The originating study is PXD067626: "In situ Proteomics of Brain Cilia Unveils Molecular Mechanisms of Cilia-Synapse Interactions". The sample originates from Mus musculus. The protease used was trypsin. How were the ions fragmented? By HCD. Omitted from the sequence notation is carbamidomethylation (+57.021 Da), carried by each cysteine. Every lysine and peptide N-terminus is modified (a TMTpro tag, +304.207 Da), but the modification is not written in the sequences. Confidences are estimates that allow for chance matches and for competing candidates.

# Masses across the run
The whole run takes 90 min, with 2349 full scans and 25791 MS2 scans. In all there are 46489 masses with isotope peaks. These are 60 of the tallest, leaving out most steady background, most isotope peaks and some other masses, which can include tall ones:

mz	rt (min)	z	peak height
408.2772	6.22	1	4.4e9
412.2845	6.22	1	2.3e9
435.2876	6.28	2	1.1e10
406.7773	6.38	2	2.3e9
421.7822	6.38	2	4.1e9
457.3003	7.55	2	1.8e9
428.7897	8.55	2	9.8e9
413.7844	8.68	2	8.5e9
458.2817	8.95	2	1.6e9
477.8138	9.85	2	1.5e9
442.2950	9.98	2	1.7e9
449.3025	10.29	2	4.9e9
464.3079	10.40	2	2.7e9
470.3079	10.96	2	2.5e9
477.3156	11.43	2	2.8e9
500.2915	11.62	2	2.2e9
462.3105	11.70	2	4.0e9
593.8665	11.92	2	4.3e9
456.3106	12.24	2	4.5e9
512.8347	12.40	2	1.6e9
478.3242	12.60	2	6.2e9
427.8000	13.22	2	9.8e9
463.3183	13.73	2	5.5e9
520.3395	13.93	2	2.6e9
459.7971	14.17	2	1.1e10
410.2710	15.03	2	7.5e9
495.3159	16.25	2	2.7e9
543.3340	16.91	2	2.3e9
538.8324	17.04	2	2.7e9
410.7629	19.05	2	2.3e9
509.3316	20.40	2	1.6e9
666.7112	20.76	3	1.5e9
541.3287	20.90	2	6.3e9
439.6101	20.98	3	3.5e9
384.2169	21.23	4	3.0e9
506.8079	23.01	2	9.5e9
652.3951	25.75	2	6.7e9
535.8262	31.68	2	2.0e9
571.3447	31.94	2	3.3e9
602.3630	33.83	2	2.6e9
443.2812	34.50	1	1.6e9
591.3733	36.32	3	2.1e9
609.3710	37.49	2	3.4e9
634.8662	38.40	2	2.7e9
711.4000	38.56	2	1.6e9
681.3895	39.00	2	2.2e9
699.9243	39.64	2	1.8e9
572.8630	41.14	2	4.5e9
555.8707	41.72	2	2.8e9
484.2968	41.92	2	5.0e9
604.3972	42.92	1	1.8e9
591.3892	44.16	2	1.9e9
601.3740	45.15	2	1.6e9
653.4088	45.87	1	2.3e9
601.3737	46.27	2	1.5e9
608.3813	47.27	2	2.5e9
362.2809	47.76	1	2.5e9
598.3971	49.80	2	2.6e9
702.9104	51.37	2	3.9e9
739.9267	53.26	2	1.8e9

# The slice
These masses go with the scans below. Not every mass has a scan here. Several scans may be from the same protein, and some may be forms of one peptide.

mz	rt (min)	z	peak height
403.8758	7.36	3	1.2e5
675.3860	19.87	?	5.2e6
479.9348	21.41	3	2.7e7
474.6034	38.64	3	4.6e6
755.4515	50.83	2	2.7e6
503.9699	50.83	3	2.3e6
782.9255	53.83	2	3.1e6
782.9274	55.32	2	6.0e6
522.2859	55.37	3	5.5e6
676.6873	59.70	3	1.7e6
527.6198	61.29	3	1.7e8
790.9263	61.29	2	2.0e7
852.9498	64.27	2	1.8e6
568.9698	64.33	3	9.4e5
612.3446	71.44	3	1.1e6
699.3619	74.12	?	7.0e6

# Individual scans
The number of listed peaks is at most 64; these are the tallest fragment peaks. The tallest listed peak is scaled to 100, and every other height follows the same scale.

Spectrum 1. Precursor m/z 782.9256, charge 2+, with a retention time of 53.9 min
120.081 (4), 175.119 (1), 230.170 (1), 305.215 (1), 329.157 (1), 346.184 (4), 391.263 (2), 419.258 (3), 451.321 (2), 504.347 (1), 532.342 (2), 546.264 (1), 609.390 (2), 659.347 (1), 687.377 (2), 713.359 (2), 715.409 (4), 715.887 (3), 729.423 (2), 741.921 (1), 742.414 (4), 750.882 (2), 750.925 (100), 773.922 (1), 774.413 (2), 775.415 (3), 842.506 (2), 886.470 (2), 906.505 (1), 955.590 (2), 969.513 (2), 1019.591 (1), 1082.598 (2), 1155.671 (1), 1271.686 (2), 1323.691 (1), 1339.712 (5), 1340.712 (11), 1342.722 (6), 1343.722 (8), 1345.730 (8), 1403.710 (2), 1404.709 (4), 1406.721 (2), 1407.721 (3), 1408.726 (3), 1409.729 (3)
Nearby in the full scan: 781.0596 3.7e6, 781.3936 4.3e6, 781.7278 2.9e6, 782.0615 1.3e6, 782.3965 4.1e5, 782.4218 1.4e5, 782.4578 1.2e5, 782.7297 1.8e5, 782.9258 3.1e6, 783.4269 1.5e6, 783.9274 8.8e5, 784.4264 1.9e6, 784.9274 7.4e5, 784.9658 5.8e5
Interpreted peaks: 175.119 y1+, 305.215 whole tag, 329.157 y3-NH3+, 346.184 y3+, 391.263 a1+, 419.258 b1+, 504.347 a2+, 532.342 b2+, 546.264 y5+, 659.347 y6+, 729.423 b4-CH4SO+, 750.925 p-CH4SO++, 773.922 p-H2O++, 774.413 p-NH3++, 775.415 b4-H2O+, 842.506 b5-CH4SO+, 886.470 y8+, 906.505 b5+, 955.590 b6-CH4SO+, 969.513 y9-CH4SO+, 1019.591 b6+, 1082.598 y10-CH4SO+, 1155.671 b8-CH4SO+
Peptide call: NLM[Oxidation]NLLAENGR
Match confidence: strong, 90%
Runners-up: none

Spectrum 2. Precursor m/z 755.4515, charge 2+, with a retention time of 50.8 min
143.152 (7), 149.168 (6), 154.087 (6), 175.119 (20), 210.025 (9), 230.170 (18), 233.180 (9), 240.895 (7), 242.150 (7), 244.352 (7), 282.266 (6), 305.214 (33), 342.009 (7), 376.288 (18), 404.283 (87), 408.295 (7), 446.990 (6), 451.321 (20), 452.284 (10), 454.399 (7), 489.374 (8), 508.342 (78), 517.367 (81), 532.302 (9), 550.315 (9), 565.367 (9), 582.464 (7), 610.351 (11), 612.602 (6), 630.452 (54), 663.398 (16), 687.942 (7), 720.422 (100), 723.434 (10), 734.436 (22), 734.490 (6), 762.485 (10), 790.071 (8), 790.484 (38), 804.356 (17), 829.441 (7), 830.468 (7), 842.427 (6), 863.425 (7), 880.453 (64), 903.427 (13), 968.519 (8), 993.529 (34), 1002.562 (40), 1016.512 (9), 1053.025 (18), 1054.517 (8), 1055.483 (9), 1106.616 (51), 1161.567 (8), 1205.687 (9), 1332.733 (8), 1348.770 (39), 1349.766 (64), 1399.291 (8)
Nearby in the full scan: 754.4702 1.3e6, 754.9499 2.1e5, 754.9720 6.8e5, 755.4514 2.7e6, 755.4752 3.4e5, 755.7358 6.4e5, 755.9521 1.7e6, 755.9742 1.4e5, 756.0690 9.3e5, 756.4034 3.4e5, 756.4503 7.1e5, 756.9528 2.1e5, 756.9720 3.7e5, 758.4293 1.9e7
Interpreted peaks: 305.214 whole tag, 376.288 a1+, 404.283 b1+, 451.321 y1+, 489.374 a2+, 508.342 y2+, 517.367 b2+, 630.452 b3+, 720.422 y4+, 762.485 a4+, 790.484 b4+, 863.425 y5-NH3+, 880.453 y5+, 993.529 y6+, 1002.562 b6+, 1106.616 y7+
Peptide call: VLICPDGK
Match confidence: very strong, 99%
Runners-up: none

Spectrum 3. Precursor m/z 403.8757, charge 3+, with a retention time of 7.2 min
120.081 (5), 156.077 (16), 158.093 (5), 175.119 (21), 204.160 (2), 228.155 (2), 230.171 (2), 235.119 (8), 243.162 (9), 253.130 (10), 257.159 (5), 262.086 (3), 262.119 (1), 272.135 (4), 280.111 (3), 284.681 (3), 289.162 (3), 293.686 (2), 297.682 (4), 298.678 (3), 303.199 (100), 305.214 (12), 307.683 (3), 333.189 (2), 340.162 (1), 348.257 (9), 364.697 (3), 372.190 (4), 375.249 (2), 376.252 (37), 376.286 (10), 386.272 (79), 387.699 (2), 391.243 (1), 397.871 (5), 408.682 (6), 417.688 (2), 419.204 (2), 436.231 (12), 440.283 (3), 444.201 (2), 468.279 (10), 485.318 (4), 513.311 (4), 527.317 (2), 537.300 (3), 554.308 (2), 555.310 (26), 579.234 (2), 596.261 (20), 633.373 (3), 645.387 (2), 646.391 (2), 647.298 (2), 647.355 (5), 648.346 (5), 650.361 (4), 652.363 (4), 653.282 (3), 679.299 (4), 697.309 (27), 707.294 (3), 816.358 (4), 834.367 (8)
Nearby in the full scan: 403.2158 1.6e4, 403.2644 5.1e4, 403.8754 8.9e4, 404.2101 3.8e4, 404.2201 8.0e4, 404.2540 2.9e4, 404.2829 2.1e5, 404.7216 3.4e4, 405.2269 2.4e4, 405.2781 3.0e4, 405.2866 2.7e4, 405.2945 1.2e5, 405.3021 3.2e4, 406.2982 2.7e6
Interpreted peaks: 120.081 F immonium, 158.093 y1-NH3+, 175.119 y1+, 257.159 b2++, 272.135 y2-NH3+, 289.162 y2+, 298.678 b3-H2O++, 305.214 whole tag, 307.683 b3++, 348.257 a1+, 376.252 b1+, 387.699 b4++, 397.871 p-H2O+++, 408.682 y6-H2O++, 417.688 y6++, 419.204 y3-NH3+, 436.231 y3+, 485.318 a2+, 513.311 b2+, 579.234 y4-NH3+, 596.261 y4+, 679.299 y5-H2O+, 697.309 y5+, 816.358 y6-H2O+, 834.367 y6+
Peptide call: AHTCFNR
Match confidence: very strong, 99%
Runners-up: none

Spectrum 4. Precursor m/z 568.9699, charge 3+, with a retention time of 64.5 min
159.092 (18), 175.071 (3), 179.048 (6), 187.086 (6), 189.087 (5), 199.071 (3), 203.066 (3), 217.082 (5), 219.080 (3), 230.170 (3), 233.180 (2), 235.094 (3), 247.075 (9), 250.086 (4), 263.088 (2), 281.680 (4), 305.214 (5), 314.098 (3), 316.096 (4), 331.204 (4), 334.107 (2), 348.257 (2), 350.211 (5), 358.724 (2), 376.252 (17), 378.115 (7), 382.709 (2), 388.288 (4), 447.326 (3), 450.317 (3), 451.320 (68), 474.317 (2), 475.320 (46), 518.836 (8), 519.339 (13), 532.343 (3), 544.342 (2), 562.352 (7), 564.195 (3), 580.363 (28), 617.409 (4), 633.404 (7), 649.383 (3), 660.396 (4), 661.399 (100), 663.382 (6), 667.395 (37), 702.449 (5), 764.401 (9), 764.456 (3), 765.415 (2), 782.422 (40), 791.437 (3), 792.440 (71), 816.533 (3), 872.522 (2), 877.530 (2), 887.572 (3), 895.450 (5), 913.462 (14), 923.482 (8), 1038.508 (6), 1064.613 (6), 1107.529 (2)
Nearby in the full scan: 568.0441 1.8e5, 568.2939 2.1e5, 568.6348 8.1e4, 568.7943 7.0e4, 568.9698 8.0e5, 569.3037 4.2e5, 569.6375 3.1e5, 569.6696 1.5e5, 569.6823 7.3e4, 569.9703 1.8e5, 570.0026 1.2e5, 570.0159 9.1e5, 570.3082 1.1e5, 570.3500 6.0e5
Interpreted peaks: 159.092 W immonium, 175.071 int DS-CO, 189.087 int SE-CO, 199.071 int SE-H2O, 203.066 int DS, 217.082 int SE, 219.080 int MD-CO, 235.094 int MM-CO, 247.075 int MD, 263.088 int MM, 281.680 y2-H2O++, 305.214 whole tag, 316.096 int MDS-H2O, 334.107 int MDS, 348.257 a1+, 376.252 b1+, 378.115 int MMD, 382.709 y4-H2O++, 447.326 a2+, 451.320 y1+, 475.320 b2+, 562.352 y2-H2O+, 564.195 int WMMD, 580.363 y2+, 633.404 a3+, 649.383 y3-H2O+, 661.399 b3+, 667.395 y3+, 782.422 y4+, 792.440 b4+, 895.450 y5-H2O+, 913.462 y5+, 923.482 b5+, 1038.508 b6+, 1107.529 b7-H2O+
Peptide call: AVWMMDSEK
Match confidence: very strong, 99%
Runners-up: none

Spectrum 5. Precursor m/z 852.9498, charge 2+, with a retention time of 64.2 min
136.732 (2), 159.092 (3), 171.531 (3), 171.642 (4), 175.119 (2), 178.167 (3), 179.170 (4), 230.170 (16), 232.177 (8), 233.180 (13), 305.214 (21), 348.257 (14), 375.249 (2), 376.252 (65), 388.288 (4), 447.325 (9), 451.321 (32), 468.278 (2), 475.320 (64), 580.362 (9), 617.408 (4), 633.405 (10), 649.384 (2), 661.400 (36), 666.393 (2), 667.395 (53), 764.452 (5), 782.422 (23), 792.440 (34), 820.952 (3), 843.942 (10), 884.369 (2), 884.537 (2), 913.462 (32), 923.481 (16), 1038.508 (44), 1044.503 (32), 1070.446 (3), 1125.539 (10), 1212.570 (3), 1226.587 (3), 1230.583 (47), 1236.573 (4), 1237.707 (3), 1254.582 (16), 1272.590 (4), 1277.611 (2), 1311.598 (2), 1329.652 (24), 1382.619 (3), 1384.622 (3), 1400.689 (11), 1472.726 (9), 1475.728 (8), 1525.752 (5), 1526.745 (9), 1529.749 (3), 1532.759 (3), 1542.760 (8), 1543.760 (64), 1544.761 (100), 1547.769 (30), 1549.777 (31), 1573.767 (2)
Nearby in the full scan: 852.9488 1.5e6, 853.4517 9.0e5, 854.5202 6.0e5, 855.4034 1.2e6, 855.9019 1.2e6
Same neutral mass as scan 4, at another charge and at about the same time. Recurring here: scan 4's b4+, b5+, b6+, y1+, y2+, y3+, y4+ and y5+.
Interpreted peaks: 159.092 W immonium, 305.214 whole tag, 348.257 a1+, 376.252 b1+, 447.325 a2+, 451.321 y1+, 475.320 b2+, 580.362 y2+, 633.405 a3+, 649.384 y3-H2O+, 661.400 b3+, 667.395 y3+, 782.422 y4+, 792.440 b4+, 843.942 p-H2O++, 913.462 y5+, 923.481 b5+, 1038.508 b6+, 1044.503 y6+, 1125.539 b7+, 1212.570 y7-H2O+, 1226.587 a8+, 1230.583 y7+, 1236.573 b8-H2O+, 1254.582 b8+, 1329.652 y8+
Peptide call: AVWMMDSEK
Match confidence: very strong, 99%
Runners-up: none

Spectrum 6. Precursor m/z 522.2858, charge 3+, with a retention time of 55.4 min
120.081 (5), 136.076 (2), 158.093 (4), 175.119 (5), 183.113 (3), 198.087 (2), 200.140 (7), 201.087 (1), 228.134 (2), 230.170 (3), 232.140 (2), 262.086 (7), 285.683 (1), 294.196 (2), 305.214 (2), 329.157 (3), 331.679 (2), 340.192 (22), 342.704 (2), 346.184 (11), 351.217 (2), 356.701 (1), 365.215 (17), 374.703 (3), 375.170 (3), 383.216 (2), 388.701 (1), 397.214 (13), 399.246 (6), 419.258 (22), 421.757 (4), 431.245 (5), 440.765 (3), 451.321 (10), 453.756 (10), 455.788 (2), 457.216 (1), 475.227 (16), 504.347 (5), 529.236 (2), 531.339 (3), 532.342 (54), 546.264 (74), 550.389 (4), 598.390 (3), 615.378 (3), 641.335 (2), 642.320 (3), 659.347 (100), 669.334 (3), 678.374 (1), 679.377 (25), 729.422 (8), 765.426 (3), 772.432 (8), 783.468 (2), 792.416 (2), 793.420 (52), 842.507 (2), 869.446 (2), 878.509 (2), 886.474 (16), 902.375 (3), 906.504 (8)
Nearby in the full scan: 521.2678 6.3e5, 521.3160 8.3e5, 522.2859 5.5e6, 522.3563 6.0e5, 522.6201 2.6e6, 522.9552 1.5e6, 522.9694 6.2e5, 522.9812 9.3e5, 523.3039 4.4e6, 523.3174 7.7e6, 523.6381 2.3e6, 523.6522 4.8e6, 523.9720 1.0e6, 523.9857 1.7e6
The same neutral mass as scan 1, at another charge, but 2 min later. Recurring here: scan 1's b1+, b2+, b5+, y1+, y3+, y5+, y6+ and y8+.
Interpreted peaks: 158.093 y1-NH3+, 175.119 y1+, 200.140 int NL-CO, 201.087 int AE, 228.134 int NL, 232.140 y2+, 262.086 int M[Oxidation]N, 305.214 whole tag, 329.157 y3-NH3+, 346.184 y3+, 375.170 int LM[Oxidation]N, 419.258 b1+, 457.216 y4-H2O+, 475.227 y4+, 504.347 a2+, 529.236 y5-NH3+, 532.342 b2+, 546.264 y5+, 615.378 b3-CH4SO+, 641.335 y6-H2O+, 642.320 y6-NH3+, 659.347 y6+, 679.377 b3+, 729.422 b4-CH4SO+, 765.426 a4+, 772.432 y7+, 793.420 b4+, 842.507 b5-CH4SO+, 869.446 y8-NH3+, 878.509 a5+, 886.474 y8+, 906.504 b5+
Peptide call: NLM[Oxidation]NLLAENGR
Match confidence: very strong, 99%
Runners-up: none

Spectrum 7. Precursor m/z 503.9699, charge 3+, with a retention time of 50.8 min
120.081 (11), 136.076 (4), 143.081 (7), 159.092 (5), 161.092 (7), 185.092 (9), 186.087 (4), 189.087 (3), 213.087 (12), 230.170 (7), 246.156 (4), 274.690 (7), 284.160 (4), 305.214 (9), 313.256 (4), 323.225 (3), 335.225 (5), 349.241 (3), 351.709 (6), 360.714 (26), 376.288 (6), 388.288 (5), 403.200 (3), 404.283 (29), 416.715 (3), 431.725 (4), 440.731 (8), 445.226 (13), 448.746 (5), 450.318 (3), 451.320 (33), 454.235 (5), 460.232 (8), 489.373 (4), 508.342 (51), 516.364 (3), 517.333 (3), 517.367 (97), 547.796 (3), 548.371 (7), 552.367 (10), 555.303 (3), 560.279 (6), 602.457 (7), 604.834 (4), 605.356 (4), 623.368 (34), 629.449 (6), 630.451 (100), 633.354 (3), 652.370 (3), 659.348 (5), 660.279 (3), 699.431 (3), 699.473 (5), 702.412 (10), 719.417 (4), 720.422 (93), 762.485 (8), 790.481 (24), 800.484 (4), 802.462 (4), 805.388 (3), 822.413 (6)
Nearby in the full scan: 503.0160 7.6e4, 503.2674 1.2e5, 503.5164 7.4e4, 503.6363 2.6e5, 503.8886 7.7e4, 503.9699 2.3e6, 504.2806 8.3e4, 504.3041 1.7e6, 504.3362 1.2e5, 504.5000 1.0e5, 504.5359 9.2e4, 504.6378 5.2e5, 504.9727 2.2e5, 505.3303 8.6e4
Same neutral mass as scan 2, at another charge and at about the same time. Shared peaks include scan 2's b1+, b2+, b3+, b4+, y1+, y2+ and y4+.
Interpreted peaks: 185.092 int PD-CO, 213.087 int PD, 305.214 whole tag, 351.709 y4-H2O++, 360.714 y4++, 376.288 a1+, 404.283 b1+, 431.725 y5-H2O++, 440.731 y5++, 451.320 y1+, 489.373 a2+, 508.342 y2+, 517.367 b2+, 602.457 a3+, 605.356 y3-H2O+, 623.368 y3+, 630.451 b3+, 702.412 y4-H2O+, 720.422 y4+, 762.485 a4+, 790.481 b4+
Peptide call: VLICPDGK
Match confidence: very strong, 99%
Runners-up: none

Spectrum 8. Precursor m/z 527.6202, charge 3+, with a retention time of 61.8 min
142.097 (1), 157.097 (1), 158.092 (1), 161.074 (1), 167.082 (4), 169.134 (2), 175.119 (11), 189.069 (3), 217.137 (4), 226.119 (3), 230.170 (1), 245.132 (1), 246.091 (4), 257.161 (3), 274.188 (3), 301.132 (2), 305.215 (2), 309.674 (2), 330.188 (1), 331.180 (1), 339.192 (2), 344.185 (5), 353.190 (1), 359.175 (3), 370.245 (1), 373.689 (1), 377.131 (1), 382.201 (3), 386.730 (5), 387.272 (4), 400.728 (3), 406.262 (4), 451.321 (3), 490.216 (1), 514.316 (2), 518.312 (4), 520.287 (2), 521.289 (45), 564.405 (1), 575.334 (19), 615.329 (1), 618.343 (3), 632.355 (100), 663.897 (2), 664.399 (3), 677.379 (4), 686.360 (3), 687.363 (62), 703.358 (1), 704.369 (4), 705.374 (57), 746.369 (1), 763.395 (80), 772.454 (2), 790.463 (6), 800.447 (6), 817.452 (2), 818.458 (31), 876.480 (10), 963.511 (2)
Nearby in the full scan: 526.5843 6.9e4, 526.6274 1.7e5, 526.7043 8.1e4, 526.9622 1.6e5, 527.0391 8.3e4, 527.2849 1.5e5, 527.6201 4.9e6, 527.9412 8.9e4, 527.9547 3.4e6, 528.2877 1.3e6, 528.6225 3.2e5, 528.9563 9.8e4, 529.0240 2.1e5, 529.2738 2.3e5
Interpreted peaks: 158.092 y1-NH3+, 161.074 int MG-CO, 175.119 y1+, 189.069 int MG, 217.137 int IM-CO, 245.132 int IM, 246.091 int MGG, 257.161 y2-NH3+, 274.188 y2+, 305.215 whole tag, 359.175 int IMGG, 370.245 y3-NH3+, 373.689 y7-NH3++, 377.131 int MGGM, 382.201 y7++, 387.272 y3+, 406.262 b1+, 518.312 y4+, 521.289 b2+, 575.334 y5+, 615.329 y6-NH3+, 618.343 b3+, 632.355 y6+, 677.379 a4+, 687.363 b4-H2O+, 705.374 b4+, 746.369 y7-NH3+, 763.395 y7+, 790.463 a5+, 800.447 b5-H2O+, 818.458 b5+, 876.480 y8+, 963.511 y9+
Peptide call: TDPSIMGGMIVR
Match confidence: very strong, 99%
Runners-up: none

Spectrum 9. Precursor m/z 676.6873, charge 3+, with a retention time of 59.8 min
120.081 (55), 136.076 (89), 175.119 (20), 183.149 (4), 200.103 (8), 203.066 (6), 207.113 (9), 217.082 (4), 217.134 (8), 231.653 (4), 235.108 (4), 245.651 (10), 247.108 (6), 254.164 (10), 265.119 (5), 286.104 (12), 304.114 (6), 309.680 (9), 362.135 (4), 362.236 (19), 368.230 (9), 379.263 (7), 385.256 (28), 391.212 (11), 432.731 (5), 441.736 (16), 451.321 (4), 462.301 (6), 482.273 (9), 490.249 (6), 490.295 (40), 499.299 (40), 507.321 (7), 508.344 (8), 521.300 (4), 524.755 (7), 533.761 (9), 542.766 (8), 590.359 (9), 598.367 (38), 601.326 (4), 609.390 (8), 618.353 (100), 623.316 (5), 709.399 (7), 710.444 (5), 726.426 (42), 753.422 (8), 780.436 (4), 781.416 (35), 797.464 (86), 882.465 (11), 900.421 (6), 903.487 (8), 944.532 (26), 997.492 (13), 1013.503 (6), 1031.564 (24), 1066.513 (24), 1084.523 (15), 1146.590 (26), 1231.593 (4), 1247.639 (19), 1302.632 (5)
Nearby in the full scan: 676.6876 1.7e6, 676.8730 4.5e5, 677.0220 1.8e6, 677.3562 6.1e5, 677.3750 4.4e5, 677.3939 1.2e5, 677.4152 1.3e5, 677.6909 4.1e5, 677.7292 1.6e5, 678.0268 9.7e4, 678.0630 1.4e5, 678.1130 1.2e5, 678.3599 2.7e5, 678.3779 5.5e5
Interpreted peaks: 120.081 F immonium, 136.076 Y immonium, 175.119 y1+, 200.103 int AQ, 203.066 int DS, 207.113 int SF-CO, 217.082 int TD, 235.108 int SF, 247.108 int YT-H2O, 265.119 int YT, 286.104 int TDS-H2O, 304.114 int TDS, 362.236 b1+, 368.230 y3-NH3+, 385.256 y3+, 462.301 a2+, 482.273 y4-NH3+, 490.295 b2+, 499.299 y4+, 590.359 a3+, 598.367 y5+, 601.326 b3-NH3+, 618.353 b3+, 709.399 y6-NH3+, 726.426 y6+, 753.422 a4+, 780.436 y7-NH3+, 781.416 b4+, 797.464 y7+, 882.465 b5+, 944.532 y8+, 997.492 b6+, 1031.564 y9+, 1066.513 b7-H2O+, 1084.523 b7+, 1146.590 y10+, 1231.593 b8+, 1247.639 y11+, 1302.632 b9+
Peptide call: GQQYTDSFAQVNPLR
Match confidence: very strong, 99%
Runners-up: none

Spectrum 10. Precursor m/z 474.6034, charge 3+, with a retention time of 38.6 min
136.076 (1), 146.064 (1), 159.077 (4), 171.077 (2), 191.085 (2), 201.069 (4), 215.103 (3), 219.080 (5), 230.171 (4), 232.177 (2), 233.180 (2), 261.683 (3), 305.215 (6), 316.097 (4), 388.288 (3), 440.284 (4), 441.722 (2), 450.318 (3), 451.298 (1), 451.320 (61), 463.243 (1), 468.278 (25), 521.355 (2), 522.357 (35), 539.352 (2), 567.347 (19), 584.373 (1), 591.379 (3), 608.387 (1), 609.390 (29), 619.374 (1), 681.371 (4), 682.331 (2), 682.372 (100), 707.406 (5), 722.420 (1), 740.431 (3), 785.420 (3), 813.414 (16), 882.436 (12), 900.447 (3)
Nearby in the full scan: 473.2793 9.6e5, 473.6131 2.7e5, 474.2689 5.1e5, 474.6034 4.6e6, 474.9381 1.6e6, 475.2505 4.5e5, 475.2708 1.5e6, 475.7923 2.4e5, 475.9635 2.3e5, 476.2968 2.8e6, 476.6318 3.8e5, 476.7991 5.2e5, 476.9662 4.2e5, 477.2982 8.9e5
Interpreted peaks: 136.076 Y immonium, 159.077 int SA, 191.085 int MS-CO, 201.069 int MS-H2O, 215.103 int VD, 219.080 int MS, 261.683 y2++, 305.215 whole tag, 440.284 a1+, 451.320 y1+, 468.278 b1+, 522.357 y2+, 539.352 a2+, 567.347 b2+, 591.379 y3-H2O+, 609.390 y3+, 682.372 b3+, 722.420 y4-H2O+, 740.431 y4+, 785.420 a4+, 813.414 b4+, 882.436 b5-H2O+, 900.447 b5+
Peptide call: YVDMSAK
Match confidence: very strong, 99%
Runners-up: none

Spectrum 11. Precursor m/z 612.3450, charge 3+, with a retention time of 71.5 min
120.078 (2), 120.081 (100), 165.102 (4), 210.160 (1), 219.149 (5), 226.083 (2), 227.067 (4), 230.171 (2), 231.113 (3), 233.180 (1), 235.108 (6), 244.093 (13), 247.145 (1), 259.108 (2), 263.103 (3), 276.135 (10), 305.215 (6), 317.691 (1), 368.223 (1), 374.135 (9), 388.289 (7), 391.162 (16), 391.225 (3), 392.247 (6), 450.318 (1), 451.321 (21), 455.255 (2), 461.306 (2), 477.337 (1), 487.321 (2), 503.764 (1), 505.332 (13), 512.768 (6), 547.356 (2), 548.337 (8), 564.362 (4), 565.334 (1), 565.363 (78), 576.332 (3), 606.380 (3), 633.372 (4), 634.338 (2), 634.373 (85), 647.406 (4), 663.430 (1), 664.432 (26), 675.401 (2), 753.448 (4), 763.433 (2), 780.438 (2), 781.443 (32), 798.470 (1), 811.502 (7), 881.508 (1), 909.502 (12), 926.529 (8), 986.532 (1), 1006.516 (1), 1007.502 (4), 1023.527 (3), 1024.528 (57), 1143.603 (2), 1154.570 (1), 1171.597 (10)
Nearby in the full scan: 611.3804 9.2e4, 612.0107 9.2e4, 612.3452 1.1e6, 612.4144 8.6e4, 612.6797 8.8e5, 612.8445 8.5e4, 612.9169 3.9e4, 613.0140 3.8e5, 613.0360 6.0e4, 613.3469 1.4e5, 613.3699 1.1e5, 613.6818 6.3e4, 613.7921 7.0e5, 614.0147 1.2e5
Interpreted peaks: 120.081 F immonium, 219.149 int FV-CO, 235.108 int DF-CO, 244.093 int QD, 247.145 int FV, 263.103 int DF, 276.135 int FQ, 305.215 whole tag, 391.162 int FQD, 392.247 b1+, 451.321 y1+, 455.255 y5-NH3++, 477.337 a2+, 487.321 b2-H2O+, 505.332 b2+, 547.356 y2-H2O+, 548.337 y2-NH3+, 565.363 y2+, 606.380 a3+, 634.373 b3+, 647.406 y3-NH3+, 664.432 y3+, 753.448 a4+, 763.433 b4-H2O+, 781.443 b4+, 811.502 y4+, 881.508 a5+, 909.502 b5+, 926.529 y5+, 1006.516 b6-H2O+, 1007.502 b6-NH3+, 1024.528 b6+, 1143.603 a7+, 1154.570 b7-NH3+, 1171.597 b7+
Peptide call: SLEFQDFVNK
Match confidence: very strong, 99%
Runners-up: none

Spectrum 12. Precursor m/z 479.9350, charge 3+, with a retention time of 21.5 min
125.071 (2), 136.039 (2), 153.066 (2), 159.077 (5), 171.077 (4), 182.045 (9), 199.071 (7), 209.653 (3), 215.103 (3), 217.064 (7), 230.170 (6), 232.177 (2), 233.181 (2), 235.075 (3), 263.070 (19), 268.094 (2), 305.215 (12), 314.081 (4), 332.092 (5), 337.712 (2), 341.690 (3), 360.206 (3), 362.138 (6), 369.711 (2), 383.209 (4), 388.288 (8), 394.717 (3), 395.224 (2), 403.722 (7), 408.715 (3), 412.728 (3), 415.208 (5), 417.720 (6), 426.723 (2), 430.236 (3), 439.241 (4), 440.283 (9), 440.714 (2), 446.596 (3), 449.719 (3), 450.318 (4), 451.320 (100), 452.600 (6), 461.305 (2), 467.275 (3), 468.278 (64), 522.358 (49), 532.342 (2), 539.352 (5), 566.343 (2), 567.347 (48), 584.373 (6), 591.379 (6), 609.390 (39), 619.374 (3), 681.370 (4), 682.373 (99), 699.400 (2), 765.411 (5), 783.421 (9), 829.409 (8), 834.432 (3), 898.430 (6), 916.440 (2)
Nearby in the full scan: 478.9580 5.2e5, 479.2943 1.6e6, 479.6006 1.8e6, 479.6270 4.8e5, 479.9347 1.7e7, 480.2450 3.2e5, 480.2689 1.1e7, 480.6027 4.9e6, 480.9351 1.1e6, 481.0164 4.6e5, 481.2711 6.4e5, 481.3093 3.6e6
Relative to scan 10, this peptide measures about 15.99 Da heavier. Recurring here: that scan's b1+, b2+, b3+, y1+, y2+ and y3+. Moved by the same mass: scan 10's b4+ to 829.409, b5+ to 916.440.
Interpreted peaks: 159.077 int SA, 215.103 int VD, 217.064 int M[Oxidation]S-H2O, 235.075 int M[Oxidation]S, 263.070 int DM[Oxidation], 305.215 whole tag, 362.138 int VDM[Oxidation], 369.711 y4-H2O++, 440.283 a1+, 451.320 y1+, 468.278 b1+, 522.358 y2+, 539.352 a2+, 567.347 b2+, 591.379 y3-H2O+, 609.390 y3+, 682.373 b3+, 765.411 b4-CH4SO+, 829.409 b4+, 898.430 b5-H2O+, 916.440 b5+
Peptide call: YVDM[Oxidation]SAK
Match confidence: very strong, 99%
Runners-up: none

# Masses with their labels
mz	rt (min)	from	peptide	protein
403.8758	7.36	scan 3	AHTCFNR	Nedd4 (or a close relative)
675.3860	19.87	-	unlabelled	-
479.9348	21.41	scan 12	YVDM[Oxidation]SAK	Atp5po
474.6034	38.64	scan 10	YVDMSAK	Atp5po
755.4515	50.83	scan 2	VLICPDGK	Idh1
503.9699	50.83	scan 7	VLICPDGK	Idh1
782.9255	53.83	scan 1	NLM[Oxidation]NLLAENGR	Atp5po
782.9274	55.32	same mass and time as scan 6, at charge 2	NLM[Oxidation]NLLAENGR	Atp5po
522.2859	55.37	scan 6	NLM[Oxidation]NLLAENGR	Atp5po
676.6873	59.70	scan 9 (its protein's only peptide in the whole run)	GQQYTDSFAQVNPLR	Gstt3 (rests on one peptide)
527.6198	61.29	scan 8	TDPSIMGGMIVR	Atp5po
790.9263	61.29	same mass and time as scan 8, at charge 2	TDPSIMGGMIVR	Atp5po
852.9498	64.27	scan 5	AVWMMDSEK	Nedd4
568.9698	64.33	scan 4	AVWMMDSEK	Nedd4
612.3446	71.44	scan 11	SLEFQDFVNK	Map2k1
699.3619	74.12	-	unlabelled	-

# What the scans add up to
- Scans 1, 6, 8, 10 and 12: 3 peptides of ATP synthase peripheral stalk subunit OSCP, mitochondrial (Atp5po, Q9DB20). These scans cover residues 107-117, 177-188 and 193-199 of its 213 residues.
- Scans 3, 4 and 5: 2 peptides of E3 ubiquitin-protein ligase NEDD4 (Nedd4, P46935). These scans cover residues 798-806 and 851-857 of its 887 residues. 1 of the peptides could also come from a close relative.